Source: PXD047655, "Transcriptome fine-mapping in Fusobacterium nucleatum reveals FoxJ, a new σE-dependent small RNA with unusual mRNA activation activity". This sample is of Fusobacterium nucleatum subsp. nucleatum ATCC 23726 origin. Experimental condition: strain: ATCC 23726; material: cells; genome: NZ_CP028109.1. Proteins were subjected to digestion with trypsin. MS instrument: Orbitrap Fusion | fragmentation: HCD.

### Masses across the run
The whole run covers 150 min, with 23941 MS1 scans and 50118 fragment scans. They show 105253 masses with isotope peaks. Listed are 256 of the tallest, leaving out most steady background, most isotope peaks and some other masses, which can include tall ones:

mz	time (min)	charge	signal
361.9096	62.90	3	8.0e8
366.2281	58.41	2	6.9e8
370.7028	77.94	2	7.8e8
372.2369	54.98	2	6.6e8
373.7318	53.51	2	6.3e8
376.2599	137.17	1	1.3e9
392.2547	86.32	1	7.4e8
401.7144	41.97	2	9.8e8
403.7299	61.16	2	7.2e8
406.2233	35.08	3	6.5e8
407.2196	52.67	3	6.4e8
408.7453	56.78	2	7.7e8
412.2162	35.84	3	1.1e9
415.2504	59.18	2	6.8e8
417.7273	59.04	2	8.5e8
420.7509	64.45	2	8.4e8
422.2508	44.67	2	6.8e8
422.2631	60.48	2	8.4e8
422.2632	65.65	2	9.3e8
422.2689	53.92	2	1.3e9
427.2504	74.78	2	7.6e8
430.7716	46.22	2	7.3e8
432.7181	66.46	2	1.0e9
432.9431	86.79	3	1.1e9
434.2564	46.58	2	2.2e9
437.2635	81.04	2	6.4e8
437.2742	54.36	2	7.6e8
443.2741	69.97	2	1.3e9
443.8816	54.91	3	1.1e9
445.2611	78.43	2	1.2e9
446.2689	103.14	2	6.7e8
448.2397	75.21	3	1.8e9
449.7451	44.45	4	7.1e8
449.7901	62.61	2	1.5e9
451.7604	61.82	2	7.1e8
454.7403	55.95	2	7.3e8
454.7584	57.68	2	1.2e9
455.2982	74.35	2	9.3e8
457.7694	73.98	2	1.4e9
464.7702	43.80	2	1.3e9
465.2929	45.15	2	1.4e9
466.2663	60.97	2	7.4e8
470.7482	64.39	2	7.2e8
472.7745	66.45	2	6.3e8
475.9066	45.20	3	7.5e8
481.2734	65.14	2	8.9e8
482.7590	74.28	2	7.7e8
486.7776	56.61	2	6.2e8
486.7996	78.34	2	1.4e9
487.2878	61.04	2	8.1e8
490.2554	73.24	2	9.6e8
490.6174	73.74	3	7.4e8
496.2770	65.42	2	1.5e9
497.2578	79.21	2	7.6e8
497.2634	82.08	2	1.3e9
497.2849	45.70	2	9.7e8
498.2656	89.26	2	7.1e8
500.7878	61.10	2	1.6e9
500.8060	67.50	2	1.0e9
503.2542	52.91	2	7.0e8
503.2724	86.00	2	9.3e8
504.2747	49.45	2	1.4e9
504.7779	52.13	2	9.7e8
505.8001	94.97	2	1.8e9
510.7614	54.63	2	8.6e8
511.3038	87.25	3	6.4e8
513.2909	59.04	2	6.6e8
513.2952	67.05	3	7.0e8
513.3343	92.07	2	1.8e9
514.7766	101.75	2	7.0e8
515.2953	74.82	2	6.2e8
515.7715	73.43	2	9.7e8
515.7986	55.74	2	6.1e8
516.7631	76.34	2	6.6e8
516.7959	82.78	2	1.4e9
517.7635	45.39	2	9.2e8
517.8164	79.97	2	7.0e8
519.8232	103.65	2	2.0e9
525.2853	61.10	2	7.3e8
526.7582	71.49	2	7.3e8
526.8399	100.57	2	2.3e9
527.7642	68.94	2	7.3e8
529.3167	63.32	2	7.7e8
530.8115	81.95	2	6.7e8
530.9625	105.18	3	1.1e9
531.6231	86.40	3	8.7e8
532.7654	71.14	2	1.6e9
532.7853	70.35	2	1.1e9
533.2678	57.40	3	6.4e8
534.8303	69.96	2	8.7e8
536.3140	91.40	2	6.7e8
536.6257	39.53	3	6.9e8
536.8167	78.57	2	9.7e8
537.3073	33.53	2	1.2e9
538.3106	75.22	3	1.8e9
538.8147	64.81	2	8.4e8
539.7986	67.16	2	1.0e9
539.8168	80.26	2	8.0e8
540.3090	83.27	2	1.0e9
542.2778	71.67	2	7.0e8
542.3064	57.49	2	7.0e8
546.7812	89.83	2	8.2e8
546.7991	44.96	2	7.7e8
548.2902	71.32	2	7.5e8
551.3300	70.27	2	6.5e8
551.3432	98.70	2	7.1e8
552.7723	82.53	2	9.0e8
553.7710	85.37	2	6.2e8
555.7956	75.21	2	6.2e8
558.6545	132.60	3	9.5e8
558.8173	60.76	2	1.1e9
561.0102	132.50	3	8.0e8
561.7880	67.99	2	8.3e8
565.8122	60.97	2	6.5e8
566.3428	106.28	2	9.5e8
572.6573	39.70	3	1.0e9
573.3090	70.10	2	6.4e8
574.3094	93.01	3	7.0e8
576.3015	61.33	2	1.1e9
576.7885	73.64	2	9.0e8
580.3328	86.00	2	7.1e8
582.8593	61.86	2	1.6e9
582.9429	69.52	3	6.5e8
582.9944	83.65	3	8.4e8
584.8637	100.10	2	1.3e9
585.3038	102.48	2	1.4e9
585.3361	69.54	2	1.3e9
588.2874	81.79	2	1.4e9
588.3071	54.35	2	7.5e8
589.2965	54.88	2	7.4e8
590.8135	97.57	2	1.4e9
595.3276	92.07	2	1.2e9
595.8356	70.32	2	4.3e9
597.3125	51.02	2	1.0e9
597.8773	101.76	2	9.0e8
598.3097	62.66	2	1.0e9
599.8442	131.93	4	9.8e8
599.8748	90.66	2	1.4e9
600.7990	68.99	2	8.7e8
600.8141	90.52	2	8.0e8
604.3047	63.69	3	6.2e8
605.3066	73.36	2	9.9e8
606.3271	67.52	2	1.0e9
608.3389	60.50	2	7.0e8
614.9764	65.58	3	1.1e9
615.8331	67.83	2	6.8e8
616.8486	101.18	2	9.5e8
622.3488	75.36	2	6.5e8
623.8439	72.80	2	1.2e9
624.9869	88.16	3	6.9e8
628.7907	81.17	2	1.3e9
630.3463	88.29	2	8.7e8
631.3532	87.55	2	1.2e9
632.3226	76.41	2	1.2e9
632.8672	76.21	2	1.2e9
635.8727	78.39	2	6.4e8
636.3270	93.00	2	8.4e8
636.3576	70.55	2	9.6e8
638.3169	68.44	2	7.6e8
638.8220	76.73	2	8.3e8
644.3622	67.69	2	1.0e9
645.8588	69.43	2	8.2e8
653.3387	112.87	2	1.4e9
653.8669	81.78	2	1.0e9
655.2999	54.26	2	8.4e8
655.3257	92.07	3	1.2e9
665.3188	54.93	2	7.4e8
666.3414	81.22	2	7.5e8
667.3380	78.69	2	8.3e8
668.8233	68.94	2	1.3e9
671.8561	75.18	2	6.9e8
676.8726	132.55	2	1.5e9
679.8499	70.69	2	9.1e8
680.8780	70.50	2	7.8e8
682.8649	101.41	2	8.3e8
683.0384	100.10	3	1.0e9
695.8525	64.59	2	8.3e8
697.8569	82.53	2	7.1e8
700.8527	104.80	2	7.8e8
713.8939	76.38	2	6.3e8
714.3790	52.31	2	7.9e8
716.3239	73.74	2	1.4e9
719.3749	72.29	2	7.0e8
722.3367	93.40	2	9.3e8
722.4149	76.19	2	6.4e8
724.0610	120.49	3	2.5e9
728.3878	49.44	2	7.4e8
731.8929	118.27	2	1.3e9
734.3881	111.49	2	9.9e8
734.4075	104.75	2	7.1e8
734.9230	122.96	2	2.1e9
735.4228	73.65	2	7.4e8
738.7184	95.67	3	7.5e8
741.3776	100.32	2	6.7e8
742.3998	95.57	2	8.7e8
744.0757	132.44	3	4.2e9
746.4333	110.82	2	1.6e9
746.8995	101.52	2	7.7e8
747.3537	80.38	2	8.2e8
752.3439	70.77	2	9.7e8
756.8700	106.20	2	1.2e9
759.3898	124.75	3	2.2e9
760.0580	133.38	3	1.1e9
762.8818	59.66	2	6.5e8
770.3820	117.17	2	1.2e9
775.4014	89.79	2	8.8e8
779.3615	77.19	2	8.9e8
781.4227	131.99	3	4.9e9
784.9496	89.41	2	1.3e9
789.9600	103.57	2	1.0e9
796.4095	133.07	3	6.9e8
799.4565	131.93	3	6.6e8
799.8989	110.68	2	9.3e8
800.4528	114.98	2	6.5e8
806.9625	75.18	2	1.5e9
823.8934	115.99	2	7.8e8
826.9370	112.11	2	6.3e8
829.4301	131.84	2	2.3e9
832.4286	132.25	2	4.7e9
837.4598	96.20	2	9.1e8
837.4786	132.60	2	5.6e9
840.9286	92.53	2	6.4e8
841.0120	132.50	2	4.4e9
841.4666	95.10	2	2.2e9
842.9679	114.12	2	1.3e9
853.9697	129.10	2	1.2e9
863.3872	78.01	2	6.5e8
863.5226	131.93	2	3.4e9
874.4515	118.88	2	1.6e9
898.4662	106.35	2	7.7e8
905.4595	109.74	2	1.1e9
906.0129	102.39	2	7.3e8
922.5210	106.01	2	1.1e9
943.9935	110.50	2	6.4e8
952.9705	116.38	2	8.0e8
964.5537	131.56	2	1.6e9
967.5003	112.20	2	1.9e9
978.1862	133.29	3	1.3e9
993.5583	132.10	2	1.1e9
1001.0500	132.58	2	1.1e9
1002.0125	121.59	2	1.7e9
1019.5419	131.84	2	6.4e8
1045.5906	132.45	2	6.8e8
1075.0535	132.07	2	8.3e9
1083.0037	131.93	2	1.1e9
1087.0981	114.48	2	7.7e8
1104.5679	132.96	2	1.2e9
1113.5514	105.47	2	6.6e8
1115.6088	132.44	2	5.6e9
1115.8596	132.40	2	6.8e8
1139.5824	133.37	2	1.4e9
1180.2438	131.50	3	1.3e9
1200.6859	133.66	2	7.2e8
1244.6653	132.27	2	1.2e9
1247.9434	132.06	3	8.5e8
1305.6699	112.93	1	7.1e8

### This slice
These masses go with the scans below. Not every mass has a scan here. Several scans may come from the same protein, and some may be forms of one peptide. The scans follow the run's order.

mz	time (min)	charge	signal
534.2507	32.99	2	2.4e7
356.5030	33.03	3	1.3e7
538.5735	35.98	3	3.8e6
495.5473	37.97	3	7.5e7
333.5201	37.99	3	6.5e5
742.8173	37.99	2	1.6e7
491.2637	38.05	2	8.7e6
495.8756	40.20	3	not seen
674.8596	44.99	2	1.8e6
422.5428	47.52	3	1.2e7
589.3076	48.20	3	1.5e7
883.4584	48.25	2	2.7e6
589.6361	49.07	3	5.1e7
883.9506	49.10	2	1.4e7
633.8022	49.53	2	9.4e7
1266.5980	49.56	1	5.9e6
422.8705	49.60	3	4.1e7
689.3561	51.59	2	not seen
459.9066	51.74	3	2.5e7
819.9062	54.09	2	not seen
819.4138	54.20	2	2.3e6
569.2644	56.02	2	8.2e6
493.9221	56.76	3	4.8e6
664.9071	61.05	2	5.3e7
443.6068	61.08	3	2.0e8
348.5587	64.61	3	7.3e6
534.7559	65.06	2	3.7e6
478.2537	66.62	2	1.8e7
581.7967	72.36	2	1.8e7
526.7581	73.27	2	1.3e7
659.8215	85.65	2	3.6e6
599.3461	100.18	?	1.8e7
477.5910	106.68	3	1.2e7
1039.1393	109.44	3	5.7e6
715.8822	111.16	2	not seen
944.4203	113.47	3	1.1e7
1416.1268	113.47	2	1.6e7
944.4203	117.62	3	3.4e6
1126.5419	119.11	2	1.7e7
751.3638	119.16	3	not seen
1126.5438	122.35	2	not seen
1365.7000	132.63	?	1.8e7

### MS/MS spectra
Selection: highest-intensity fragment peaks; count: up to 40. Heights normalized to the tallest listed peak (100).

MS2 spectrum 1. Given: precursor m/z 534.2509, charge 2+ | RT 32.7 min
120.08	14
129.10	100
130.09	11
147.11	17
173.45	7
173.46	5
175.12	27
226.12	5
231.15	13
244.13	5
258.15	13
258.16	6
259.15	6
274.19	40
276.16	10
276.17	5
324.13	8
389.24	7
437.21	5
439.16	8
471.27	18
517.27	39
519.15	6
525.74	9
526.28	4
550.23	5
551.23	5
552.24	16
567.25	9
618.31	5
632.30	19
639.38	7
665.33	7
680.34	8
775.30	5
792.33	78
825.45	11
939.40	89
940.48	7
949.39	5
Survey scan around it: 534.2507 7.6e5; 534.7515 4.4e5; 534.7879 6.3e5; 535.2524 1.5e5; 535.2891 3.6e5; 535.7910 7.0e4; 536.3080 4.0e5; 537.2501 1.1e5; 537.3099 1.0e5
Candidate sequences:
- KFC[Carbamidomethyl]DNEVR | confident
Protein: Acyl-CoA dehydrogenase, C-terminal domain protein (acdA, D5REL3)
Peak annotations: y1 (175.12) | y2 (274.19) | y4 (517.27) | y5 (632.30) | y6 (792.33) | y7 (939.40) | b2 (276.17) | b4 (551.23) | y6-NH3 (775.30) | b2-H2O (258.16) | b2-NH3 (259.15) | precursor-NH3++ (525.74) | internal-C[Carbamidomethyl]DNE (519.15) | imm. F (120.08)

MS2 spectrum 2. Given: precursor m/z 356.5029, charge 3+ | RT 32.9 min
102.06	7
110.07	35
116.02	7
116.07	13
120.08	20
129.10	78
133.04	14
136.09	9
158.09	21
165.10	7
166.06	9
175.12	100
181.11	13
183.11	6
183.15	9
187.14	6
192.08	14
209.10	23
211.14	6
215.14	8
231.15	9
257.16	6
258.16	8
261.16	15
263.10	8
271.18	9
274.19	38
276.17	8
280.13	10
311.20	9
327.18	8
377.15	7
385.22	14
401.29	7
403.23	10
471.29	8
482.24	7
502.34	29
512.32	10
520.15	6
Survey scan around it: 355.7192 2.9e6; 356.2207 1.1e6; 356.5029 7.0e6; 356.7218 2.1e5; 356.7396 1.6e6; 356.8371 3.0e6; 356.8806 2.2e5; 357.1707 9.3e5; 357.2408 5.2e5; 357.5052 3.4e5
The same neutral mass as scan 1, at another charge and at about the same time. Shared peaks include that scan's b2, y1 and y2.
Candidate sequences:
- KFC[Carbamidomethyl]DNEVR | confident
Protein: Acyl-CoA dehydrogenase, C-terminal domain protein (acdA, D5REL3)
Peak annotations: y1 (175.12) | y2 (274.19) | y3 (403.23) | b2 (276.17) | y1-NH3 (158.09) | y2-NH3 (257.16) | y3-H2O (385.22) | b2-H2O (258.16) | imm. E (102.06) | imm. F (120.08) | imm. C(cam) (133.04)

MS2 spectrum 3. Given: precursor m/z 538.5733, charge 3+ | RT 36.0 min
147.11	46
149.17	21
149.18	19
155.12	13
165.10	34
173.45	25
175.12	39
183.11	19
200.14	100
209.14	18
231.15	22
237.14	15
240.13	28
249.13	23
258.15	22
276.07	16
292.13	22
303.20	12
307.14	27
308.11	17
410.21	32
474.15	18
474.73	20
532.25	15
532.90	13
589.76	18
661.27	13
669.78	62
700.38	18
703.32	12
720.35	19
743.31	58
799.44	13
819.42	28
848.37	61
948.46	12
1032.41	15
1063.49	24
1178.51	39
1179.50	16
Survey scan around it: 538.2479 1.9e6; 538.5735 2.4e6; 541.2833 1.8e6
Candidate sequences:
- KFC[Carbamidomethyl]DN[Deamidated]EVREQC[Carbamidomethyl]K | confident
Protein: Acyl-CoA dehydrogenase, C-terminal domain protein (acdA, D5REL3)
Peak annotations: y1 (147.11) | y2 (307.14) | y5 (720.35) | y6 (819.42) | y6++ (410.21) | y7 (948.46) | y7++ (474.73) | y8 (1063.49) | y8++ (532.25) | y9 (1178.51) | y9++ (589.76) | y10++ (669.78) | y11++ (743.31) | b9 (1179.50) | y5-NH3 (703.32) | y10-NH3++ (661.27) | precursor-NH3+++ (532.90) | internal-C[Carbamidomethyl]D (276.07) | internal-FC[Carbamidomethyl] (308.11)

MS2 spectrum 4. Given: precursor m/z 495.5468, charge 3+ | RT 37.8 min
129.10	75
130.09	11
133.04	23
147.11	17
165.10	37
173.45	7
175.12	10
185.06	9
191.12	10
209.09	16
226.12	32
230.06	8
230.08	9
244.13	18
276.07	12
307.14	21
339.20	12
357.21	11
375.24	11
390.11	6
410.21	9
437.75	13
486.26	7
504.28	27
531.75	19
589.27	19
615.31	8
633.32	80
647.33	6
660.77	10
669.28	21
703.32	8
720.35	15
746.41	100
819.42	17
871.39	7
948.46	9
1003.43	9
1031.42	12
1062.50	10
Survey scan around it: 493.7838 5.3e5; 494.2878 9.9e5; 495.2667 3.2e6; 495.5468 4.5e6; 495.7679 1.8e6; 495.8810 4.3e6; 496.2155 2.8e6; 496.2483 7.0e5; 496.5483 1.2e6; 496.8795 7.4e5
Against scan 3, this peptide measures about 129.08 Da lighter. The peaks in common include scan 3's y1, y2, y5, y6, y6++ and y7.
Candidate sequences:
- FC[Carbamidomethyl]DNEVREQC[Carbamidomethyl]K | confident
Protein: Acyl-CoA dehydrogenase, C-terminal domain protein (acdA, D5REL3)
Peak annotations: y1 (147.11) | y2 (307.14) | y5 (720.35) | y6 (819.42) | y6++ (410.21) | y7 (948.46) | y8 (1062.50) | y8++ (531.75) | y9++ (589.27) | y10++ (669.28) | y1-H2O (129.10) | y1-NH3 (130.09) | y5-NH3 (703.32) | internal-C[Carbamidomethyl]DN (390.11) | imm. C(cam) (133.04)
Likely also present: DKLEEVTR/2 at m/z 495.27, with y1 (175.12) | b2 (244.13) | b3 (357.21) | y3 (375.24) | y4 (504.28) | y5 (633.32) | y6 (746.41)

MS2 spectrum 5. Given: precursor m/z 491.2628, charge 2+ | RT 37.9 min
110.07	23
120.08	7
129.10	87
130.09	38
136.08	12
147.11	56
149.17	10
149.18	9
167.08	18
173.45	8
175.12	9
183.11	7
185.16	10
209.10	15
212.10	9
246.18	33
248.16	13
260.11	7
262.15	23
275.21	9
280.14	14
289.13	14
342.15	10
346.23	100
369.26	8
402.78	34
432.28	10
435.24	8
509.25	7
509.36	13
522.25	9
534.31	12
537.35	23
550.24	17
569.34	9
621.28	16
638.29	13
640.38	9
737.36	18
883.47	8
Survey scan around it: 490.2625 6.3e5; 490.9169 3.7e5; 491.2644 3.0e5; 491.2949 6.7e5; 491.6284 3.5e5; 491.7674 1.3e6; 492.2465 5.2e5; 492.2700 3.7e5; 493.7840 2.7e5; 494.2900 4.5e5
Candidate sequences:
- [Gln->pyro-Glu]-QMVAHALTK | confident
Protein: Acyl-CoA dehydrogenase, C-terminal domain protein (acdA, D5REL3)
Peak annotations: y1 (147.11) | y2 (248.16) | y4 (432.28) | y5 (569.34) | y6 (640.38) | b3 (342.15) | b5 (550.24) | b6 (621.28) | y1-H2O (129.10) | y1-NH3 (130.09) | a5 (522.25) | internal-AHA (280.14) | imm. H (110.07)

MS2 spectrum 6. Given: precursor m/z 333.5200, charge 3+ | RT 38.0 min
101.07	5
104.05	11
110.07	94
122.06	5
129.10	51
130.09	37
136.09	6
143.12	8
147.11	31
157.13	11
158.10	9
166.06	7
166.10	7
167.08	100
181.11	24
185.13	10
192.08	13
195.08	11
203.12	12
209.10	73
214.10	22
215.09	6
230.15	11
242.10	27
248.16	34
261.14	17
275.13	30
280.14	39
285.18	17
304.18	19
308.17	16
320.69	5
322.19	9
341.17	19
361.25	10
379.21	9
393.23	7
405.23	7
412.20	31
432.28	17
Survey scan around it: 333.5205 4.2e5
Compared with scan 5, this peptide measures about 17.03 Da heavier. The peaks in common include scan 5's y1, y2 and y4.
Candidate sequences:
- QMVAHALTK | confident
Protein: Acyl-CoA dehydrogenase, C-terminal domain protein (acdA, D5REL3)
Peak annotations: y1 (147.11) | y2 (248.16) | y3 (361.25) | y4 (432.28) | y5++ (285.18) | y6++ (320.69) | y1-H2O (129.10) | y1-NH3 (130.09) | y2-H2O (230.15) | b2-H2O (242.10) | b3-H2O (341.17) | b4-H2O (412.20) | b5-H2O++ (275.13) | a1 (101.07) | internal-AL-CO (157.13) | internal-AH-CO (181.11) | internal-AL (185.13) | internal-AH (209.10) | internal-AHA (280.14) | internal-VAH (308.17) | internal-HAL (322.19) | internal-VAHA (379.21) | internal-AHAL (393.23) | imm. M (104.05) | imm. H (110.07)

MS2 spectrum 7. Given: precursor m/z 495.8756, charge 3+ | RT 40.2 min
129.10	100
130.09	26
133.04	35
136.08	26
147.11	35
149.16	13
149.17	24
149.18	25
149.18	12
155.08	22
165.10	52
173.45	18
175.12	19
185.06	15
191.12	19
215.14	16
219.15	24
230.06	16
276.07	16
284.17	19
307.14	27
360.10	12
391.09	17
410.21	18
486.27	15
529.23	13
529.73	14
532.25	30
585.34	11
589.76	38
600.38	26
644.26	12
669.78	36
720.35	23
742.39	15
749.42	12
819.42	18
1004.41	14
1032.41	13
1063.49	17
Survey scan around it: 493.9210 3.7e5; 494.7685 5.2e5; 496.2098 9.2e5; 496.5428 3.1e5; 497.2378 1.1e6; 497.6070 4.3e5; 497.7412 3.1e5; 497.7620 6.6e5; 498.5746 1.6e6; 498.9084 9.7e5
Against scan 4, this peptide measures about 0.99 Da heavier. Recurring here: that scan's y1, y2, y5, y6 and y6++. Shifted by that mass, divided by the ion's charge: scan 4's y8 to 1063.49, y8++ to 532.25, y9++ to 589.76, y10++ to 669.78.
Candidate sequences:
- FC[Carbamidomethyl]DN[Deamidated]EVREQC[Carbamidomethyl]K | probable
Protein: Acyl-CoA dehydrogenase, C-terminal domain protein (acdA, D5REL3)
Peak annotations: y1 (147.11) | y2 (307.14) | y5 (720.35) | y6 (819.42) | y6++ (410.21) | y8 (1063.49) | y8++ (532.25) | y9++ (589.76) | y10++ (669.78) | y1-H2O (129.10) | y1-NH3 (130.09) | internal-DN[Deamidated]E (360.10) | internal-C[Carbamidomethyl]DN[Deamidated] (391.09) | imm. C(cam) (133.04)

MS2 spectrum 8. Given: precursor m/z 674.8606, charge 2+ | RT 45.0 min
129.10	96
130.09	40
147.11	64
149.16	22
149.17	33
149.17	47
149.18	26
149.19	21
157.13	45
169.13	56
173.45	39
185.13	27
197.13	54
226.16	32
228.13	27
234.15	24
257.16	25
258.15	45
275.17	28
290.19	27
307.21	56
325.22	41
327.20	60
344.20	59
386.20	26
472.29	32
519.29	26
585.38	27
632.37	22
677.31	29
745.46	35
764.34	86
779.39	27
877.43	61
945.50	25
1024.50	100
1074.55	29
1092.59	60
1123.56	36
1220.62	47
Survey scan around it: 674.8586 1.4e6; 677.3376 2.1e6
Candidate sequences:
- KPVFISGSEEQK | confident
Protein: Acyl-CoA dehydrogenase, C-terminal domain protein (acdA, D5REL3)
Peak annotations: y1 (147.11) | y2 (275.17) | y6 (677.31) | y7 (764.34) | y8 (877.43) | y9 (1024.50) | y10 (1123.56) | y11 (1220.62) | b2 (226.16) | b3 (325.22) | b4 (472.29) | b5 (585.38) | b9 (945.50) | b10 (1074.55) | y1-H2O (129.10) | y1-NH3 (130.09) | y2-H2O (257.16) | y2-NH3 (258.15) | y3-H2O (386.20) | b3-H2O (307.21) | internal-PV-CO (169.13) | internal-PV (197.13) | internal-PVF (344.20)

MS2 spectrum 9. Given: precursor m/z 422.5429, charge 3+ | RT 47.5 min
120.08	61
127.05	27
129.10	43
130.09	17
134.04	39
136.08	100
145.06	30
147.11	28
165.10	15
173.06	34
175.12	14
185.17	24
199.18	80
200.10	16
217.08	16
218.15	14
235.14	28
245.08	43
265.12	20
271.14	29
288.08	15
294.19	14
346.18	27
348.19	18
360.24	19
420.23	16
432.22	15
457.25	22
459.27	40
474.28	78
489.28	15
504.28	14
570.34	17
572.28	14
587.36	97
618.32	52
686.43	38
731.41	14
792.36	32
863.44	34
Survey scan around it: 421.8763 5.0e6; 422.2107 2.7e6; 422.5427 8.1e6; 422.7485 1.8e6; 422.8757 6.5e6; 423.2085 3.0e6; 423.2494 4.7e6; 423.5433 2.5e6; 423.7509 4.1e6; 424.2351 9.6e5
Candidate sequences:
- DGDEYVLNGRK | confident
Protein: Acyl-CoA dehydrogenase, C-terminal domain protein (acdA, D5REL3)
Peak annotations: y1 (147.11) | y3 (360.24) | y4 (474.28) | y5 (587.36) | y5++ (294.19) | y6 (686.43) | b2 (173.06) | b3 (288.08) | y1-H2O (129.10) | y1-NH3 (130.09) | y4-NH3 (457.25) | y5-NH3 (570.34) | a2 (145.06) | internal-DE-CO (217.08) | internal-DE (245.08) | imm. Y (136.08)

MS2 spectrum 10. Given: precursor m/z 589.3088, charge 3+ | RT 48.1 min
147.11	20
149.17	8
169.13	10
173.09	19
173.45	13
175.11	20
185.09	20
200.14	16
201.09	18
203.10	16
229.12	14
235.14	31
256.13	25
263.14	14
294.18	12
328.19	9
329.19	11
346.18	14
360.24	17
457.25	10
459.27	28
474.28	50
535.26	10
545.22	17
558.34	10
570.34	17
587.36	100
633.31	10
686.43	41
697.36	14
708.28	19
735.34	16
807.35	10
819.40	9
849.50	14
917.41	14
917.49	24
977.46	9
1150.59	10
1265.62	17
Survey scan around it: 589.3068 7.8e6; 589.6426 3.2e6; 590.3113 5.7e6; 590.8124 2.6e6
Compared with scan 9, the neutral mass is about 500.30 Da heavier. The peaks in common include that scan's y1, y3, y4, y5, y5++ and y6.
Candidate sequences:
- TTAVKDGDEYVLNGRK | confident
Protein: Acyl-CoA dehydrogenase, C-terminal domain protein (acdA, D5REL3)
Peak annotations: y1 (147.11) | y3 (360.24) | y4 (474.28) | y5 (587.36) | y5++ (294.18) | y6 (686.43) | y7 (849.50) | y10 (1150.59) | y11 (1265.62) | y11++ (633.31) | y12++ (697.36) | b2 (203.10) | y4-NH3 (457.25) | y5-NH3 (570.34) | b2-H2O (185.09) | b3-H2O (256.13) | a2 (175.11) | internal-TA (173.09) | internal-YV-CO (235.14) | internal-YV (263.14)

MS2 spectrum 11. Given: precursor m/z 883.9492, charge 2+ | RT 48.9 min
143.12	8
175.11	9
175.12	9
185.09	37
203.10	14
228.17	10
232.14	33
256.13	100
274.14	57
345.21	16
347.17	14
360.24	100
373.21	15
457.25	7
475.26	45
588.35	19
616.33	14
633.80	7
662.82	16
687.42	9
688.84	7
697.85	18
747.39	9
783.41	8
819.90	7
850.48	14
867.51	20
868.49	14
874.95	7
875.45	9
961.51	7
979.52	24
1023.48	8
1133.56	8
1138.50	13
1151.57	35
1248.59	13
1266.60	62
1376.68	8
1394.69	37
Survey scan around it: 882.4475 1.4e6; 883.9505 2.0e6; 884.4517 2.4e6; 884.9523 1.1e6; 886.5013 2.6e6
Against scan 10, the neutral mass is about 0.98 Da heavier. Shared peaks include that scan's b2 and y3. Moved by the same mass: that scan's y4 to 475.26, y5 to 588.35, y6 to 687.42, y7 to 850.48, y10 to 1151.57.
Candidate sequences:
- TTAVKDGDEYVLN[Deamidated]GRK | confident
Protein: Acyl-CoA dehydrogenase, C-terminal domain protein (acdA, D5REL3)
Peak annotations: y3 (360.24) | y4 (475.26) | y5 (588.35) | y6 (687.42) | y7 (850.48) | y8 (979.52) | y10 (1151.57) | y11 (1266.60) | y11++ (633.80) | y12 (1394.69) | y12++ (697.85) | y13++ (747.39) | b2 (203.10) | b3 (274.14) | b4 (373.21) | b6 (616.33) | y4-H2O (457.25) | y8-H2O (961.51) | y10-H2O (1133.56) | y11-H2O (1248.59) | y12-H2O (1376.68) | y12-H2O++ (688.84) | b2-H2O (185.09) | b3-H2O (256.13) | a2 (175.11) | a4 (345.21) | precursor-H2O++ (874.95) | precursor-NH3++ (875.45) | internal-VK (228.17)

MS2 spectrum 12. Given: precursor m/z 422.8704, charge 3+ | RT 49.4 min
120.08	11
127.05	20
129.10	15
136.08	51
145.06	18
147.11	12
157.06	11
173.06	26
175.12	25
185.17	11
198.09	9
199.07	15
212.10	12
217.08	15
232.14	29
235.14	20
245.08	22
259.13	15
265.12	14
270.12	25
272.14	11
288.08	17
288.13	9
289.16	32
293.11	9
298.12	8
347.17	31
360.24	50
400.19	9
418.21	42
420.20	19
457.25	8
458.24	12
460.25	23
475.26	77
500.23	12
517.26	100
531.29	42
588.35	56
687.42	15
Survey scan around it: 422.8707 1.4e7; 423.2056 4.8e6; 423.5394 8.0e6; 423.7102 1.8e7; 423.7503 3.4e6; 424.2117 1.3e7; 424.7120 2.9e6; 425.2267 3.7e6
Relative to scan 9, this peptide measures about 0.98 Da heavier. Shared peaks include that scan's b2, b3, y1 and y3. Shifted by that mass: scan 9's y4 to 475.26, y5 to 588.35, y6 to 687.42.
Candidate sequences:
- DGDEYVLN[Deamidated]GRK | confident
Protein: Acyl-CoA dehydrogenase, C-terminal domain protein (acdA, D5REL3)
Peak annotations: y1 (147.11) | y3 (360.24) | y4 (475.26) | y5 (588.35) | y6 (687.42) | b2 (173.06) | b3 (288.08) | y1-H2O (129.10) | y4-H2O (457.25) | y4-NH3 (458.24) | a2 (145.06) | imm. Y (136.08)

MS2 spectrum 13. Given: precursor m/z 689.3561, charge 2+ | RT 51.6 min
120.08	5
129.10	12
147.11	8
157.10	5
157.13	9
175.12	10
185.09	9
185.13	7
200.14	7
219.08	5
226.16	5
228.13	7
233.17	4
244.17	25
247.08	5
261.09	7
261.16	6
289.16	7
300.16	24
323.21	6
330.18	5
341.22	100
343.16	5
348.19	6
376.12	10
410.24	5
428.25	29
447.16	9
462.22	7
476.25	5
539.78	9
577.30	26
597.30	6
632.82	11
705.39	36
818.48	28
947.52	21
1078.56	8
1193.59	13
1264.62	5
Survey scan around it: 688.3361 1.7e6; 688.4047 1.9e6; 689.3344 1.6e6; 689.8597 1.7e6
Candidate sequences:
- IADMEIKTETAR | confident
Protein: Acyl-CoA dehydrogenase, C-terminal domain protein (acdA, D5REL3)
Peak annotations: y1 (175.12) | y4 (476.25) | y5 (577.30) | y6 (705.39) | y7 (818.48) | y8 (947.52) | y9 (1078.56) | y9++ (539.78) | y10 (1193.59) | y10++ (597.30) | y11 (1264.62) | y11++ (632.82) | b2 (185.13) | b3 (300.16) | y3-NH3 (330.18) | a2 (157.13) | internal-DM-CO (219.08) | internal-DM (247.08) | internal-ME (261.09) | internal-DME (376.12) | internal-ADME (447.16)

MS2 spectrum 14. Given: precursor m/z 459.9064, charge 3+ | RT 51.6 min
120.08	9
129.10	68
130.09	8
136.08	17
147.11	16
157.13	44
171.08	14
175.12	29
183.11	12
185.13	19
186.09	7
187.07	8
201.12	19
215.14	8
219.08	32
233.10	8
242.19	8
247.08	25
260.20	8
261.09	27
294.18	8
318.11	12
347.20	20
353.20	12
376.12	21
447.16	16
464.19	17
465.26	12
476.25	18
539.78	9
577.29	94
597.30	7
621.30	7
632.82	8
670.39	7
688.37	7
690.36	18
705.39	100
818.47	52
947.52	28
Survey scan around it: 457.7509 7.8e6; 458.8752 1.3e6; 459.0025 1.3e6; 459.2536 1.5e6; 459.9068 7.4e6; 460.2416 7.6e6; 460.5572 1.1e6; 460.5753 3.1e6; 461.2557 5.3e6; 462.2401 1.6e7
The same neutral mass as scan 13, in a different charge state and at about the same time. The peaks in common include that scan's y4, y5, y6, y7, y8, y9++, y10++ and y11++.
Candidate sequences:
- IADMEIKTETAR | confident
Protein: Acyl-CoA dehydrogenase, C-terminal domain protein (acdA, D5REL3)
Peak annotations: y1 (175.12) | y3 (347.20) | y4 (476.25) | y5 (577.29) | y6 (705.39) | y6++ (353.20) | y7 (818.47) | y8 (947.52) | y9++ (539.78) | y10++ (597.30) | y11++ (632.82) | b2 (185.13) | y6-NH3 (688.37) | y8-H2O++ (465.26) | a2 (157.13) | internal-AD (187.07) | internal-DM-CO (219.08) | internal-ME-CO (233.10) | internal-IK (242.19) | internal-DM (247.08) | internal-ME (261.09) | internal-ADM (318.11) | internal-DME (376.12) | internal-ADME (447.16)

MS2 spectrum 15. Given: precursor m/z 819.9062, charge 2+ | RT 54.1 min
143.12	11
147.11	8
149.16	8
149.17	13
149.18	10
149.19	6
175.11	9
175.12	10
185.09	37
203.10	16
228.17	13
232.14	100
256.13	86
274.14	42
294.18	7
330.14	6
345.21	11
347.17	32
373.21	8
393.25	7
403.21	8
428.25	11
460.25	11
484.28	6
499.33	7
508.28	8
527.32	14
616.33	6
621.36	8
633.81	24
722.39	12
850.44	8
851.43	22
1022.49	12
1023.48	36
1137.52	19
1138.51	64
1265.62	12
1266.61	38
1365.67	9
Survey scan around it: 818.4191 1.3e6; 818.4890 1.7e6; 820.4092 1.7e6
Against scan 11, the neutral mass is about 128.09 Da lighter. Shared peaks include scan 11's b2, b3, b4 and b6. Moved by the same mass: that scan's y4 to 347.17 (y3 here), y5 to 460.25 (y4 here), y7 to 722.39 (y6 here), y8 to 851.43 (y7 here), y10 to 1023.48 (y9 here).
Candidate sequences:
- TTAVKDGDEYVLN[Deamidated]GR | confident
Protein: Acyl-CoA dehydrogenase, C-terminal domain protein (acdA, D5REL3)
Peak annotations: y1 (175.12) | y2 (232.14) | y3 (347.17) | y4 (460.25) | y6 (722.39) | y7 (851.43) | y9 (1023.48) | y10 (1138.51) | y11 (1266.61) | y11++ (633.81) | y12 (1365.67) | b2 (203.10) | b3 (274.14) | b4 (373.21) | b6 (616.33) | y3-NH3 (330.14) | b2-H2O (185.09) | b3-H2O (256.13) | b5-NH3 (484.28) | a2 (175.11) | a4 (345.21) | internal-VK (228.17)

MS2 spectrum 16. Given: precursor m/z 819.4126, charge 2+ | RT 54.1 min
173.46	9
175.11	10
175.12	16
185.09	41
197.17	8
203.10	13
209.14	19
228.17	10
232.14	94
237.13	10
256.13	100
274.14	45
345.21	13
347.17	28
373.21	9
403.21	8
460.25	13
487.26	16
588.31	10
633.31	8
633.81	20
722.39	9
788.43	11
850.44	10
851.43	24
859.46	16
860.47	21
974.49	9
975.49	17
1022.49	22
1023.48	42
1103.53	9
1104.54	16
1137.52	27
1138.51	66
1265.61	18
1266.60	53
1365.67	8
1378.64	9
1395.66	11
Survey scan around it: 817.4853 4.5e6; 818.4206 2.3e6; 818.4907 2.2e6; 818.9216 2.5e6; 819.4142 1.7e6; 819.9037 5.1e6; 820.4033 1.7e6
Compared with scan 15, this peptide measures about 0.99 Da lighter. The peaks in common include that scan's b2, b3, b4, y1 and y2. Shifted by that mass, divided by the ion's charge: scan 15's y7 to 850.44, y9 to 1022.49, y10 to 1137.52, y11 to 1265.61, y11++ to 633.31.
Candidate sequences:
- TTAVKDGDEYVLNGR | confident
Protein: Acyl-CoA dehydrogenase, C-terminal domain protein (acdA, D5REL3)
Peak annotations: y1 (175.12) | y2 (232.14) | y7 (850.44) | y9 (1022.49) | y10 (1137.52) | y11 (1265.61) | y11++ (633.31) | b2 (203.10) | b3 (274.14) | b4 (373.21) | b2-H2O (185.09) | b3-H2O (256.13) | a2 (175.11) | a4 (345.21) | internal-VK (228.17)
Likely also present: KIQYEDASITPNTR/2 at m/z 818.42, with y4 (487.26) | y5 (588.31) | y7 (788.43) | y8 (859.46) | y9 (974.49) | y10 (1103.53) | y11 (1266.60)

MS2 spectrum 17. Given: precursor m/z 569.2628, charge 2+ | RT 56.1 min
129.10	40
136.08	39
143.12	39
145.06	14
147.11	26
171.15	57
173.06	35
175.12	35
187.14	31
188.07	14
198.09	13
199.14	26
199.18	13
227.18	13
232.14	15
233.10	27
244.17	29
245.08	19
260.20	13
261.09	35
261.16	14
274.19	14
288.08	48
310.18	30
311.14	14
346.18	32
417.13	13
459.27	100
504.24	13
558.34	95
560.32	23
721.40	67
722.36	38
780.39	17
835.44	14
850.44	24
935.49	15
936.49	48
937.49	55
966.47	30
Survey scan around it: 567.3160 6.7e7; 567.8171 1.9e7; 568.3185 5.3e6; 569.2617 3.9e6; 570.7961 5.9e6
Compared with scan 9, this peptide measures about 128.10 Da lighter. Recurring here: scan 9's b2 and b3. Moved by the same mass: scan 9's y3 to 232.14 (y2 here), y4 to 346.18 (y3 here), y5 to 459.27 (y4 here), y6 to 558.34 (y5 here).
Candidate sequences:
- DGDEYVLNGR | confident
Protein: Acyl-CoA dehydrogenase, C-terminal domain protein (acdA, D5REL3)
Peak annotations: y1 (175.12) | y2 (232.14) | y3 (346.18) | y4 (459.27) | y5 (558.34) | y6 (721.40) | y7 (850.44) | b2 (173.06) | b3 (288.08) | b4 (417.13) | a2 (145.06) | internal-DE (245.08) | imm. Y (136.08)

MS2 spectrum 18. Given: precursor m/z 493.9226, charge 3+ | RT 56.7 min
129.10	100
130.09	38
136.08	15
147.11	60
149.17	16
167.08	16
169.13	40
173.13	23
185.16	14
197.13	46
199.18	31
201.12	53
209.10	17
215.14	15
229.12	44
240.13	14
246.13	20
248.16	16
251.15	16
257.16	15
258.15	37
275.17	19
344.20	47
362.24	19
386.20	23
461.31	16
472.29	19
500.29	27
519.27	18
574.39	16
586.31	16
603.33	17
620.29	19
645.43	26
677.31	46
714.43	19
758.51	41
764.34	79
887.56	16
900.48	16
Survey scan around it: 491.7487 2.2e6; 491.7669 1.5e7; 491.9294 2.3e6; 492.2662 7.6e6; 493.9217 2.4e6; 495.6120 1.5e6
Relative to scan 8, this peptide measures about 131.04 Da heavier. Shared peaks include scan 8's y1, y2, y6 and y7. Shifted by that mass: that scan's b4 to 603.33 (b5 here).
Candidate sequences:
- MKPVFISGSEEQK | confident
Protein: Acyl-CoA dehydrogenase, C-terminal domain protein (acdA, D5REL3)
Peak annotations: y1 (147.11) | y2 (275.17) | y5 (620.29) | y6 (677.31) | y7 (764.34) | b5 (603.33) | y1-H2O (129.10) | y1-NH3 (130.09) | y2-H2O (257.16) | y2-NH3 (258.15) | y3-H2O (386.20) | b5-NH3 (586.31) | internal-PVF (344.20) | internal-KPVF (472.29)

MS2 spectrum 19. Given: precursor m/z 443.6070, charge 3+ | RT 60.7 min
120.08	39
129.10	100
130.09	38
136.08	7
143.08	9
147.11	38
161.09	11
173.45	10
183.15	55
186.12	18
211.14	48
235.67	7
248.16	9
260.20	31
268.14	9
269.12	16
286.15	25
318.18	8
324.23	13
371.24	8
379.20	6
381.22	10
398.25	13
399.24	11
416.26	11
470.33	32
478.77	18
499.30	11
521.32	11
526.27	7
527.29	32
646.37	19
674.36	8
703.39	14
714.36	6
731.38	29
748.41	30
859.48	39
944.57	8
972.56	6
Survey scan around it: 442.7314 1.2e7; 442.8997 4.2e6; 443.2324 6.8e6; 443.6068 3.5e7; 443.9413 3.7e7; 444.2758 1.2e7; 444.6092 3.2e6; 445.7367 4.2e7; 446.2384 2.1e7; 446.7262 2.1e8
Candidate sequences:
- ERIQFGKPIIK | confident
Protein: Acyl-CoA dehydrogenase, C-terminal domain protein (acdA, D5REL3)
Peak annotations: y1 (147.11) | y2 (260.20) | y4 (470.33) | y4++ (235.67) | b2 (286.15) | b3 (399.24) | b4 (527.29) | b5 (674.36) | b6 (731.38) | b7 (859.48) | b8++ (478.77) | y1-H2O (129.10) | y1-NH3 (130.09) | b2-H2O (268.14) | b2-NH3 (269.12) | b3-H2O (381.22) | b6-NH3 (714.36) | a3 (371.24) | a4 (499.30) | a5 (646.37) | a6 (703.39) | internal-PI-CO (183.15) | internal-GK (186.12) | internal-PI (211.14) | internal-PII (324.23) | internal-RIQ (398.25) | imm. F (120.08)

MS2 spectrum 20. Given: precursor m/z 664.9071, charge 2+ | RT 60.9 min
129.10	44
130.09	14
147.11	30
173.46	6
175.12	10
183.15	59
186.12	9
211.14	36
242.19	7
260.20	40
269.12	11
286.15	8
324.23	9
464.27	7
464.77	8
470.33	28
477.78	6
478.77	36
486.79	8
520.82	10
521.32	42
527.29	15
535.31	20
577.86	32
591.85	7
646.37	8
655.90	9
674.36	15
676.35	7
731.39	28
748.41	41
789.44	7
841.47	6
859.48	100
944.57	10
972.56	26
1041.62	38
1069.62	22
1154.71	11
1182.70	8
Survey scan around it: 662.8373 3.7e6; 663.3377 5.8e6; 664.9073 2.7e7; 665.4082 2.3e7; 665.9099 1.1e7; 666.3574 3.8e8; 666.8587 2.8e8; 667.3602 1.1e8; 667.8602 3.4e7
Same neutral mass as scan 19, at another charge and at about the same time. The peaks in common include that scan's b4, b5, b6, b7, b8++, y1, y2 and y4.
Candidate sequences:
- ERIQFGKPIIK | confident
Protein: Acyl-CoA dehydrogenase, C-terminal domain protein (acdA, D5REL3)
Peak annotations: y1 (147.11) | y2 (260.20) | y4 (470.33) | b2 (286.15) | b4 (527.29) | b5 (674.36) | b6 (731.39) | b7 (859.48) | b8++ (478.77) | b9 (1069.62) | b9++ (535.31) | b10 (1182.70) | b10++ (591.85) | y1-H2O (129.10) | y1-NH3 (130.09) | y2-H2O (242.19) | b2-NH3 (269.12) | b7-H2O (841.47) | a5 (646.37) | a9 (1041.62) | a10 (1154.71) | precursor-H2O++ (655.90) | internal-PI-CO (183.15) | internal-GK (186.12) | internal-PI (211.14) | internal-PII (324.23)

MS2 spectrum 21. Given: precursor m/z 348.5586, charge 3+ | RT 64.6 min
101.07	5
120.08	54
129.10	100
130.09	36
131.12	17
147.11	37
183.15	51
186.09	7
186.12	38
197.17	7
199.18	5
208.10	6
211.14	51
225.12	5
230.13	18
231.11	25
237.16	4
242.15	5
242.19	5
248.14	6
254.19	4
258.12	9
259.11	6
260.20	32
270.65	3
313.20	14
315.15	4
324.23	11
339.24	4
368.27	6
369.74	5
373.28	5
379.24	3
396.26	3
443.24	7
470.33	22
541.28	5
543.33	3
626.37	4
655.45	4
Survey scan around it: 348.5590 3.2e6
Relative to scan 19, the neutral mass is about 285.15 Da lighter. Recurring here: that scan's y1, y2 and y4. Moved by the same mass: that scan's b4 to 242.15 (b2 here).
Candidate sequences:
- IQFGKPIIK | confident
Protein: Acyl-CoA dehydrogenase, C-terminal domain protein (acdA, D5REL3)
Peak annotations: y1 (147.11) | y2 (260.20) | y3 (373.28) | y4 (470.33) | y6 (655.45) | b2 (242.15) | y1-H2O (129.10) | y1-NH3 (130.09) | y2-H2O (242.19) | b2-NH3 (225.12) | internal-PII (324.23) | internal-KPI (339.24) | internal-GKPI (396.26) | imm. Q (101.07) | imm. F (120.08)

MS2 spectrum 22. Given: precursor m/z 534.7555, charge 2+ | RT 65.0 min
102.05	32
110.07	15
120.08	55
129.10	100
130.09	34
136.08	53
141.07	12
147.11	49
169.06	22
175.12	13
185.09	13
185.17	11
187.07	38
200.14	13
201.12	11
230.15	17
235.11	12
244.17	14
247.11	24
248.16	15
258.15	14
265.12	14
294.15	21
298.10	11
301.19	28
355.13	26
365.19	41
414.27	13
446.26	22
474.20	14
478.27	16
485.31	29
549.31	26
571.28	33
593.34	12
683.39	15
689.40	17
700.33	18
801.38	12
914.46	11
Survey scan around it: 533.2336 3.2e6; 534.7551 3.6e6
Candidate sequences:
- EGEGFAIAM[Oxidation]K | confident
Protein: Acyl-CoA dehydrogenase, C-terminal domain protein (acdA, D5REL3)
Peak annotations: y1 (147.11) | y2 (294.15) | y3 (365.19) | y4 (478.27) | y5 (549.31) | b2 (187.07) | y1-H2O (129.10) | y1-NH3 (130.09) | y2-CH4SO (230.15) | y3-CH4SO (301.19) | y4-CH4SO (414.27) | y5-CH4SO (485.31) | y7-CH4SO (689.40) | b2-H2O (169.06) | b3-H2O (298.10) | b4-H2O (355.13) | a1 (102.05) | imm. F (120.08)

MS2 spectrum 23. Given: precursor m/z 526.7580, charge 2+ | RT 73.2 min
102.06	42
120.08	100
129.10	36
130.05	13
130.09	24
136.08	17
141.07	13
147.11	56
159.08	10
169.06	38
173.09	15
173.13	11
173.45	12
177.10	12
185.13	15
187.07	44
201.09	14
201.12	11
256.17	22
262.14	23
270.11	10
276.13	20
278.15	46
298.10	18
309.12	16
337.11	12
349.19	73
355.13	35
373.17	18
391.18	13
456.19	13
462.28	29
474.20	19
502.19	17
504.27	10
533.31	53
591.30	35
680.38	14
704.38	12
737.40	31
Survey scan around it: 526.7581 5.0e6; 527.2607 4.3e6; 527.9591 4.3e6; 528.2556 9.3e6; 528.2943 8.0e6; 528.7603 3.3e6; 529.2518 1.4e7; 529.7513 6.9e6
Against scan 22, this peptide measures about 15.99 Da lighter. Shared peaks include that scan's b2 and y1. Moved by the same mass: scan 22's y2 to 278.15, y3 to 349.19, y4 to 462.28, y5 to 533.31.
Candidate sequences:
- EGEGFAIAMK | confident
Protein: Acyl-CoA dehydrogenase, C-terminal domain protein (acdA, D5REL3)
Peak annotations: y1 (147.11) | y2 (278.15) | y3 (349.19) | y4 (462.28) | y5 (533.31) | y6 (680.38) | y7 (737.40) | b2 (187.07) | y1-H2O (129.10) | y1-NH3 (130.09) | b2-H2O (169.06) | b3-H2O (298.10) | b4-H2O (355.13) | b5-H2O (502.19) | a1 (102.06) | a2 (159.08) | internal-AI (185.13) | internal-AIA (256.17) | internal-GFA (276.13) | imm. F (120.08)
Likely also present: EAFLSIEDK/2 at m/z 526.27, with b2 (201.09) | y2 (262.14) | y3 (391.18) | y4 (504.27) | y5 (591.30) | y6 (704.38)

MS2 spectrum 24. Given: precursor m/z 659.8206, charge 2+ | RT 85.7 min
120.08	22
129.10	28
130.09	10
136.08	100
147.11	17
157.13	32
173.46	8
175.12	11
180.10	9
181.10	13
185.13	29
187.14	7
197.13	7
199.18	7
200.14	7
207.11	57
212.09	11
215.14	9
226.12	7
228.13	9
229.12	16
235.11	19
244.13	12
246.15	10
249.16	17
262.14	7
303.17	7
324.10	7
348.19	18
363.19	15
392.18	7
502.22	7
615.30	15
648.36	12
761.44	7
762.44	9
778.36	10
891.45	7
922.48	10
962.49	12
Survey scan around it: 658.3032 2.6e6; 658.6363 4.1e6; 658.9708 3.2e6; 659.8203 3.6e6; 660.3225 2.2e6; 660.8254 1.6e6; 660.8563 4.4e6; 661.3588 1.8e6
Candidate sequences:
- SFYC[Carbamidomethyl]ITAITDK | confident
Protein: Acyl-CoA dehydrogenase, C-terminal domain protein (acdA, D5REL3)
Peak annotations: y1 (147.11) | y2 (262.14) | y3 (363.19) | y6 (648.36) | y7 (761.44) | b2 (235.11) | y1-H2O (129.10) | y1-NH3 (130.09) | y2-H2O (244.13) | a2 (207.11) | internal-AI-CO (157.13) | internal-AI (185.13) | internal-IT-CO (187.14) | internal-IT-H2O (197.13) | internal-IT (215.14) | internal-YC[Carbamidomethyl] (324.10) | imm. F (120.08) | imm. Y (136.08)

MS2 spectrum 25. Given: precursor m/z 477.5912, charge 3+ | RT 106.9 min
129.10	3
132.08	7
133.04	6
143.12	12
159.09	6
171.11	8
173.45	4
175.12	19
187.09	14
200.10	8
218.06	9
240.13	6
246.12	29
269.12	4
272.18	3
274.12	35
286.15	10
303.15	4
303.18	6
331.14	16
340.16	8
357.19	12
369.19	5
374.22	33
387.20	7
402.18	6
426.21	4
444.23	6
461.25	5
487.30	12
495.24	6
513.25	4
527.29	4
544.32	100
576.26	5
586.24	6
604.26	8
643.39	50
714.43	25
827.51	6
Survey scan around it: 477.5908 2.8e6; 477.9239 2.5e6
Candidate sequences:
- SWIGC[Carbamidomethyl]IAVGIAQR | confident
Protein: Acyl-CoA dehydrogenase, C-terminal domain protein (acdA, D5REL3)
Peak annotations: y1 (175.12) | y2 (303.18) | y3 (374.22) | y4 (487.30) | y5 (544.32) | y6 (643.39) | y7 (714.43) | y8 (827.51) | b2 (274.12) | b3 (387.20) | b4 (444.23) | b5 (604.26) | y2-NH3 (286.15) | y3-NH3 (357.19) | y5-NH3 (527.29) | b3-H2O (369.19) | b4-H2O (426.21) | b5-H2O (586.24) | a2 (246.12) | a5 (576.26) | internal-IG-CO (143.12) | internal-IG (171.11) | internal-AQ (200.10) | internal-GC[Carbamidomethyl] (218.06) | internal-IGC[Carbamidomethyl] (331.14) | internal-GC[Carbamidomethyl]IA (402.18) | imm. C(cam) (133.04) | imm. W (159.09)

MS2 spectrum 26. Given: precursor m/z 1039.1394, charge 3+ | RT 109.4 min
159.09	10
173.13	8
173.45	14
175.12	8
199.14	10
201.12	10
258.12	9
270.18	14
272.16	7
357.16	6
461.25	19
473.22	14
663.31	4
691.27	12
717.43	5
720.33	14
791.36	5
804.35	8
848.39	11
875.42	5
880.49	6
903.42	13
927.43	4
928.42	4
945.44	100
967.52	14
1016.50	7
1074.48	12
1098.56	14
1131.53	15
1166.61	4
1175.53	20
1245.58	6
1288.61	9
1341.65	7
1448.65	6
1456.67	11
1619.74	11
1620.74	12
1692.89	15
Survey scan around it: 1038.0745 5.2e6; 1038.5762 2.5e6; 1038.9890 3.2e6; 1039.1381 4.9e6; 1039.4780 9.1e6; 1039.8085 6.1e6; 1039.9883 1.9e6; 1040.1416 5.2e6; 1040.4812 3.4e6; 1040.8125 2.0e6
Candidate sequences:
- QRMC[Carbamidomethyl]DLVLDGGFGAFC[Carbamidomethyl]LTEPGAGSDASAGR | confident
Protein: Acyl-CoA dehydrogenase, C-terminal domain protein (acdA, D5REL3)
Peak annotations: y1 (175.12) | y5 (461.25) | y7 (663.31) | y8 (720.33) | y9 (791.36) | y10 (848.39) | y11 (945.44) | y11++ (473.22) | y12 (1074.48) | y13 (1175.53) | y14 (1288.61) | y15 (1448.65) | b5 (691.27) | b6 (804.35) | b7 (903.42) | b8 (1016.50) | b9 (1131.53) | b11 (1245.58) | y11-H2O (927.43) | y11-NH3 (928.42) | a7 (875.42)
Likely also present: TVAWYDNEMSYTSQLIR/2 at m/z 1038.99, with b2 (201.12) | b3 (272.16) | y6 (717.43) | y7 (880.49) | y8 (967.52) | y9 (1098.56) | y11 (1341.65) | y12 (1456.67) | y13 (1619.74)

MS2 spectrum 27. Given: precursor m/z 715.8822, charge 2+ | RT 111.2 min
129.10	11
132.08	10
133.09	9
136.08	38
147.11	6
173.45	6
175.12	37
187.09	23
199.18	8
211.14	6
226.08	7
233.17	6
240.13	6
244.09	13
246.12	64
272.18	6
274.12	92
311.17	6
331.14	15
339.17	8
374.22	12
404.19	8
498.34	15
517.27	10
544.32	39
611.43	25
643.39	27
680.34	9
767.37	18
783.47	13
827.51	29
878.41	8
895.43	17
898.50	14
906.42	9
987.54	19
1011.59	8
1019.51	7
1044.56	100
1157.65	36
Same neutral mass as scan 25, at another charge, but 4 min later. Recurring here: that scan's b2, y1, y3, y5, y6 and y8.
Candidate sequences:
- SWIGC[Carbamidomethyl]IAVGIAQR | confident
Protein: Acyl-CoA dehydrogenase, C-terminal domain protein (acdA, D5REL3)
Peak annotations: y1 (175.12) | y3 (374.22) | y5 (544.32) | y6 (643.39) | y8 (827.51) | y9 (987.54) | y10 (1044.56) | y11 (1157.65) | b2 (274.12) | a2 (246.12) | internal-IGC[Carbamidomethyl] (331.14)

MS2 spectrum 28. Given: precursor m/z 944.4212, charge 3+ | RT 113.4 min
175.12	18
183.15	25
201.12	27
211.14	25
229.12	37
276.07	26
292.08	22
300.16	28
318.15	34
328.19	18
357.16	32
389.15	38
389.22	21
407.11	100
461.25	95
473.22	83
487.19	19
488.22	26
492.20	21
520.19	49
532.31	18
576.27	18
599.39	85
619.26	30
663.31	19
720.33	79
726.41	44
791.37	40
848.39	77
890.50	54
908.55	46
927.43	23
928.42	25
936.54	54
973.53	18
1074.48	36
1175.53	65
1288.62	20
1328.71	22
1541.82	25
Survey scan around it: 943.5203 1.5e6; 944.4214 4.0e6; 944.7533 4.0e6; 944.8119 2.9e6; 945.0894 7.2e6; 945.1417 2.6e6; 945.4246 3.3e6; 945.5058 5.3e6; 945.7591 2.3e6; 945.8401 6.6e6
Relative to scan 26, the neutral mass is about 284.15 Da lighter. Recurring here: that scan's y7, y8, y9, y10, y11++, y12, y13 and y14. Shifted by that mass: that scan's b5 to 407.11 (b3 here), b6 to 520.19 (b4 here), b7 to 619.26 (b5 here).
Candidate sequences:
- MC[Carbamidomethyl]DLVLDGGFGAFC[Carbamidomethyl]LTEPGAGSDASAGR | confident
Protein: Acyl-CoA dehydrogenase, C-terminal domain protein (acdA, D5REL3)
Peak annotations: y1 (175.12) | y5 (461.25) | y6 (576.27) | y7 (663.31) | y8 (720.33) | y9 (791.37) | y10 (848.39) | y11++ (473.22) | y12 (1074.48) | y13 (1175.53) | y14 (1288.62) | b2 (292.08) | b3 (407.11) | b4 (520.19) | b5 (619.26) | y11-H2O (927.43) | y11-NH3 (928.42) | a4 (492.20) | internal-DL-CO (201.12) | internal-DL (229.12) | internal-C[Carbamidomethyl]D (276.07) | internal-DLV (328.19) | internal-C[Carbamidomethyl]DL (389.15) | internal-C[Carbamidomethyl]DLV (488.22)

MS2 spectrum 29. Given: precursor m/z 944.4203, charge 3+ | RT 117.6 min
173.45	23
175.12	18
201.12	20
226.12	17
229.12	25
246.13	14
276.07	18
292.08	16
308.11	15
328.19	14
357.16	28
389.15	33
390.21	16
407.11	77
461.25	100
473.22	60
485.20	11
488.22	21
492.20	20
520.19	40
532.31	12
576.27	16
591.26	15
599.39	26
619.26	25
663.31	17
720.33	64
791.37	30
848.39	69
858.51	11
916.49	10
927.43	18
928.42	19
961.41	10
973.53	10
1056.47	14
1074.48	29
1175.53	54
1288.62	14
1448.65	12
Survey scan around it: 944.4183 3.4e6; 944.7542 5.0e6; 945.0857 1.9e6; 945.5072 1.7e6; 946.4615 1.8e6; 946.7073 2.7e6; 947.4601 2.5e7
The same precursor as scan 28, but 4 min later. Recurring here: scan 28's y7, y8, y9, y10, y11++, y12, y13 and y14.
Candidate sequences:
- MC[Carbamidomethyl]DLVLDGGFGAFC[Carbamidomethyl]LTEPGAGSDASAGR | confident
Protein: Acyl-CoA dehydrogenase, C-terminal domain protein (acdA, D5REL3)
Peak annotations: y1 (175.12) | y4 (390.21) | y5 (461.25) | y6 (576.27) | y7 (663.31) | y8 (720.33) | y9 (791.37) | y10 (848.39) | y11++ (473.22) | y12 (1074.48) | y13 (1175.53) | y14 (1288.62) | y15 (1448.65) | b2 (292.08) | b3 (407.11) | b4 (520.19) | b5 (619.26) | b9 (961.41) | y11-H2O (927.43) | y11-NH3 (928.42) | y12-H2O (1056.47) | a4 (492.20) | a5 (591.26) | internal-DL-CO (201.12) | internal-PGA (226.12) | internal-DL (229.12) | internal-C[Carbamidomethyl]D (276.07) | internal-FC[Carbamidomethyl] (308.11) | internal-DLV (328.19) | internal-C[Carbamidomethyl]DL (389.15) | internal-PGAGSD (485.20) | internal-C[Carbamidomethyl]DLV (488.22)

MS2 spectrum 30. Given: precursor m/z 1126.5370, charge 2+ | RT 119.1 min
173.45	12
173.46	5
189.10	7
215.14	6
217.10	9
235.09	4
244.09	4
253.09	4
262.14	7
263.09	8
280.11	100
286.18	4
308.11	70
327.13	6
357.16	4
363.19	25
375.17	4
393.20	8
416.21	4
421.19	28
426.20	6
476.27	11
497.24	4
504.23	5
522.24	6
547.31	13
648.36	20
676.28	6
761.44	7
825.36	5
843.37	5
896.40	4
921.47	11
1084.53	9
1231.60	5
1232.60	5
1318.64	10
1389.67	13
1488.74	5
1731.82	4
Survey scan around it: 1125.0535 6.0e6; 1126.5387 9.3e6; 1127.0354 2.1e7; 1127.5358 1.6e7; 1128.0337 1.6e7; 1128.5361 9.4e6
Relative to scan 24, the neutral mass is about 933.43 Da heavier. Shared peaks include scan 24's y2, y3, y6 and y7.
Candidate sequences:
- C[Carbamidomethyl]FITNGAVASFYC[Carbamidomethyl]ITAITDK | confident
Protein: Acyl-CoA dehydrogenase, C-terminal domain protein (acdA, D5REL3)
Peak annotations: y2 (262.14) | y3 (363.19) | y4 (476.27) | y5 (547.31) | y6 (648.36) | y7 (761.44) | y8 (921.47) | y9 (1084.53) | y10 (1231.60) | y11 (1318.64) | y12 (1389.67) | y13 (1488.74) | b2 (308.11) | b3 (421.19) | b4 (522.24) | b4-H2O (504.23) | b6-NH3 (676.28) | a2 (280.11) | a3 (393.20) | internal-IT (215.14) | internal-ITA (286.18) | internal-C[Carbamidomethyl]IT-H2O (357.16) | internal-C[Carbamidomethyl]IT (375.17) | y10 M+1 (1232.60)

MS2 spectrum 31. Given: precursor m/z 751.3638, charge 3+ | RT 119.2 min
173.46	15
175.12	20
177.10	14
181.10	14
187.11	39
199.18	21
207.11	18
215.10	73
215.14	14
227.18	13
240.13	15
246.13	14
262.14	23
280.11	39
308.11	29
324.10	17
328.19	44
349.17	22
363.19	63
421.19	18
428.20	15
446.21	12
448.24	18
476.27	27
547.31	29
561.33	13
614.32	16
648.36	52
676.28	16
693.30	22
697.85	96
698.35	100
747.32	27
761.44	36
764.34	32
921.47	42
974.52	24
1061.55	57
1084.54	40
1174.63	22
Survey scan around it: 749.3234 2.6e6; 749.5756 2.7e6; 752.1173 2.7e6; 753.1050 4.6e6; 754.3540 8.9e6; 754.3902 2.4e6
The same neutral mass as scan 30, in a different charge state and at about the same time. Recurring here: scan 30's y2, y3, y4, y5, y6, y7, y8 and y9.
Candidate sequences:
- C[Carbamidomethyl]FITNGAVASFYC[Carbamidomethyl]ITAITDK | confident
Protein: Acyl-CoA dehydrogenase, C-terminal domain protein (acdA, D5REL3)
Peak annotations: y2 (262.14) | y3 (363.19) | y4 (476.27) | y5 (547.31) | y6 (648.36) | y7 (761.44) | y8 (921.47) | y9 (1084.54) | b2 (308.11) | b3 (421.19) | b6 (693.30) | b7 (764.34) | b6-NH3 (676.28) | b7-NH3 (747.32) | a2 (280.11) | internal-IT (215.14) | internal-YC[Carbamidomethyl] (324.10) | internal-C[Carbamidomethyl]ITA (446.21)

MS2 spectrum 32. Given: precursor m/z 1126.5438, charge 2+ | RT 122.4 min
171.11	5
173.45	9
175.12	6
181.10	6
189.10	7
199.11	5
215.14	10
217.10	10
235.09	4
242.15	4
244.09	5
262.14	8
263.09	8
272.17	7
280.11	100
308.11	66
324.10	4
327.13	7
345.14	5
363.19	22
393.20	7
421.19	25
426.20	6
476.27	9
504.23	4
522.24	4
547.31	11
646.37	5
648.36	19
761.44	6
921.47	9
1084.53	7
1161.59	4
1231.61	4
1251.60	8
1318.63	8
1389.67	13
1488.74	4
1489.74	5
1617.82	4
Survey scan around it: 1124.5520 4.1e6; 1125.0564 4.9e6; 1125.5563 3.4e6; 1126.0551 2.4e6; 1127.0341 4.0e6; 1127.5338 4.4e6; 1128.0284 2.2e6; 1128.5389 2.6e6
The same neutral mass as scan 31, at another charge, but 3 min later. The peaks in common include that scan's y2, y3, y4, y5, y6, y7, y8 and y9.
Candidate sequences:
- C[Carbamidomethyl]FITNGAVASFYC[Carbamidomethyl]ITAITDK | confident
Protein: Acyl-CoA dehydrogenase, C-terminal domain protein (acdA, D5REL3)
Peak annotations: y2 (262.14) | y3 (363.19) | y4 (476.27) | y5 (547.31) | y6 (648.36) | y7 (761.44) | y8 (921.47) | y9 (1084.53) | y10 (1231.61) | y11 (1318.63) | y12 (1389.67) | y13 (1488.74) | b2 (308.11) | b3 (421.19) | b4 (522.24) | b4-H2O (504.23) | a2 (280.11) | a3 (393.20) | internal-AV (171.11) | internal-IT (215.14) | internal-AVA (242.15) | internal-YC[Carbamidomethyl] (324.10) | y13 M+1 (1489.74)

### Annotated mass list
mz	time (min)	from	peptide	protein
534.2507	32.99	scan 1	KFC[Carbamidomethyl]DNEVR	acdA
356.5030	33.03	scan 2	KFC[Carbamidomethyl]DNEVR	acdA
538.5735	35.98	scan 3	KFC[Carbamidomethyl]DN[Deamidated]EVREQC[Carbamidomethyl]K	acdA
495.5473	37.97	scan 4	FC[Carbamidomethyl]DNEVREQC[Carbamidomethyl]K	acdA
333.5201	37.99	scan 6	QMVAHALTK	acdA
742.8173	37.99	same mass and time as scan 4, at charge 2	FC[Carbamidomethyl]DNEVREQC[Carbamidomethyl]K	acdA
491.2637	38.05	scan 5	[Gln->pyro-Glu]-QMVAHALTK	acdA
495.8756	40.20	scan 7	FC[Carbamidomethyl]DN[Deamidated]EVREQC[Carbamidomethyl]K	acdA
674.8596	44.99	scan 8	KPVFISGSEEQK	acdA
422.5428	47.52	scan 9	DGDEYVLNGRK	acdA
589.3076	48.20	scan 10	TTAVKDGDEYVLNGRK	acdA
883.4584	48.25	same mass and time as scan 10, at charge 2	TTAVKDGDEYVLNGRK	acdA
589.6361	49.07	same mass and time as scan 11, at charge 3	TTAVKDGDEYVLN[Deamidated]GRK	acdA
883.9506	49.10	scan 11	TTAVKDGDEYVLN[Deamidated]GRK	acdA
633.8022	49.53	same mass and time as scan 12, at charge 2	DGDEYVLN[Deamidated]GRK	acdA
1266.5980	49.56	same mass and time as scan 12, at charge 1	DGDEYVLN[Deamidated]GRK	acdA
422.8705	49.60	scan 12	DGDEYVLN[Deamidated]GRK	acdA
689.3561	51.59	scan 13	IADMEIKTETAR	acdA
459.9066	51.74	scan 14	IADMEIKTETAR	acdA
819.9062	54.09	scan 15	TTAVKDGDEYVLN[Deamidated]GR	acdA
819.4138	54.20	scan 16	TTAVKDGDEYVLNGR	acdA
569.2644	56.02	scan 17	DGDEYVLNGR	acdA
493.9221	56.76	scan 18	MKPVFISGSEEQK	acdA
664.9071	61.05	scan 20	ERIQFGKPIIK	acdA
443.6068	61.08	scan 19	ERIQFGKPIIK	acdA
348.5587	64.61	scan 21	IQFGKPIIK	acdA
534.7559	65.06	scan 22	EGEGFAIAM[Oxidation]K	acdA
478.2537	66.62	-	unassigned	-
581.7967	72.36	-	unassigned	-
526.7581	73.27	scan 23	EGEGFAIAMK	acdA
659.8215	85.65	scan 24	SFYC[Carbamidomethyl]ITAITDK	acdA
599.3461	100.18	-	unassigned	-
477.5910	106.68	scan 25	SWIGC[Carbamidomethyl]IAVGIAQR	acdA
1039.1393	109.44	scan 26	QRMC[Carbamidomethyl]DLVLDGGFGAFC[Carbamidomethyl]LTEPGAGSDASAGR	acdA
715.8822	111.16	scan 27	SWIGC[Carbamidomethyl]IAVGIAQR	acdA
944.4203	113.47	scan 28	MC[Carbamidomethyl]DLVLDGGFGAFC[Carbamidomethyl]LTEPGAGSDASAGR	acdA
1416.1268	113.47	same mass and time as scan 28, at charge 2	MC[Carbamidomethyl]DLVLDGGFGAFC[Carbamidomethyl]LTEPGAGSDASAGR	acdA
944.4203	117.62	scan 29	MC[Carbamidomethyl]DLVLDGGFGAFC[Carbamidomethyl]LTEPGAGSDASAGR	acdA
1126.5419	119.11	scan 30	C[Carbamidomethyl]FITNGAVASFYC[Carbamidomethyl]ITAITDK	acdA
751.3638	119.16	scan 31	C[Carbamidomethyl]FITNGAVASFYC[Carbamidomethyl]ITAITDK	acdA
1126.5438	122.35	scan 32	C[Carbamidomethyl]FITNGAVASFYC[Carbamidomethyl]ITAITDK	acdA
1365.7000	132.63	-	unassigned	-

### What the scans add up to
- Scans 1, 2, 3, 4, 5, 6, 7, 8, 9, 10, 11, 12, 13, 14, 15, 16, 17, 18, 19, 20, 21, 22, 23, 24, 25, 26, 27, 28, 29, 30, 31 and 32: 19 peptides of Acyl-CoA dehydrogenase, C-terminal domain protein (acdA, D5REL3). These scans cover residues 18-29, 94-172, 226-235, 242-254, 265-275 and 283-303 of its 378 residues.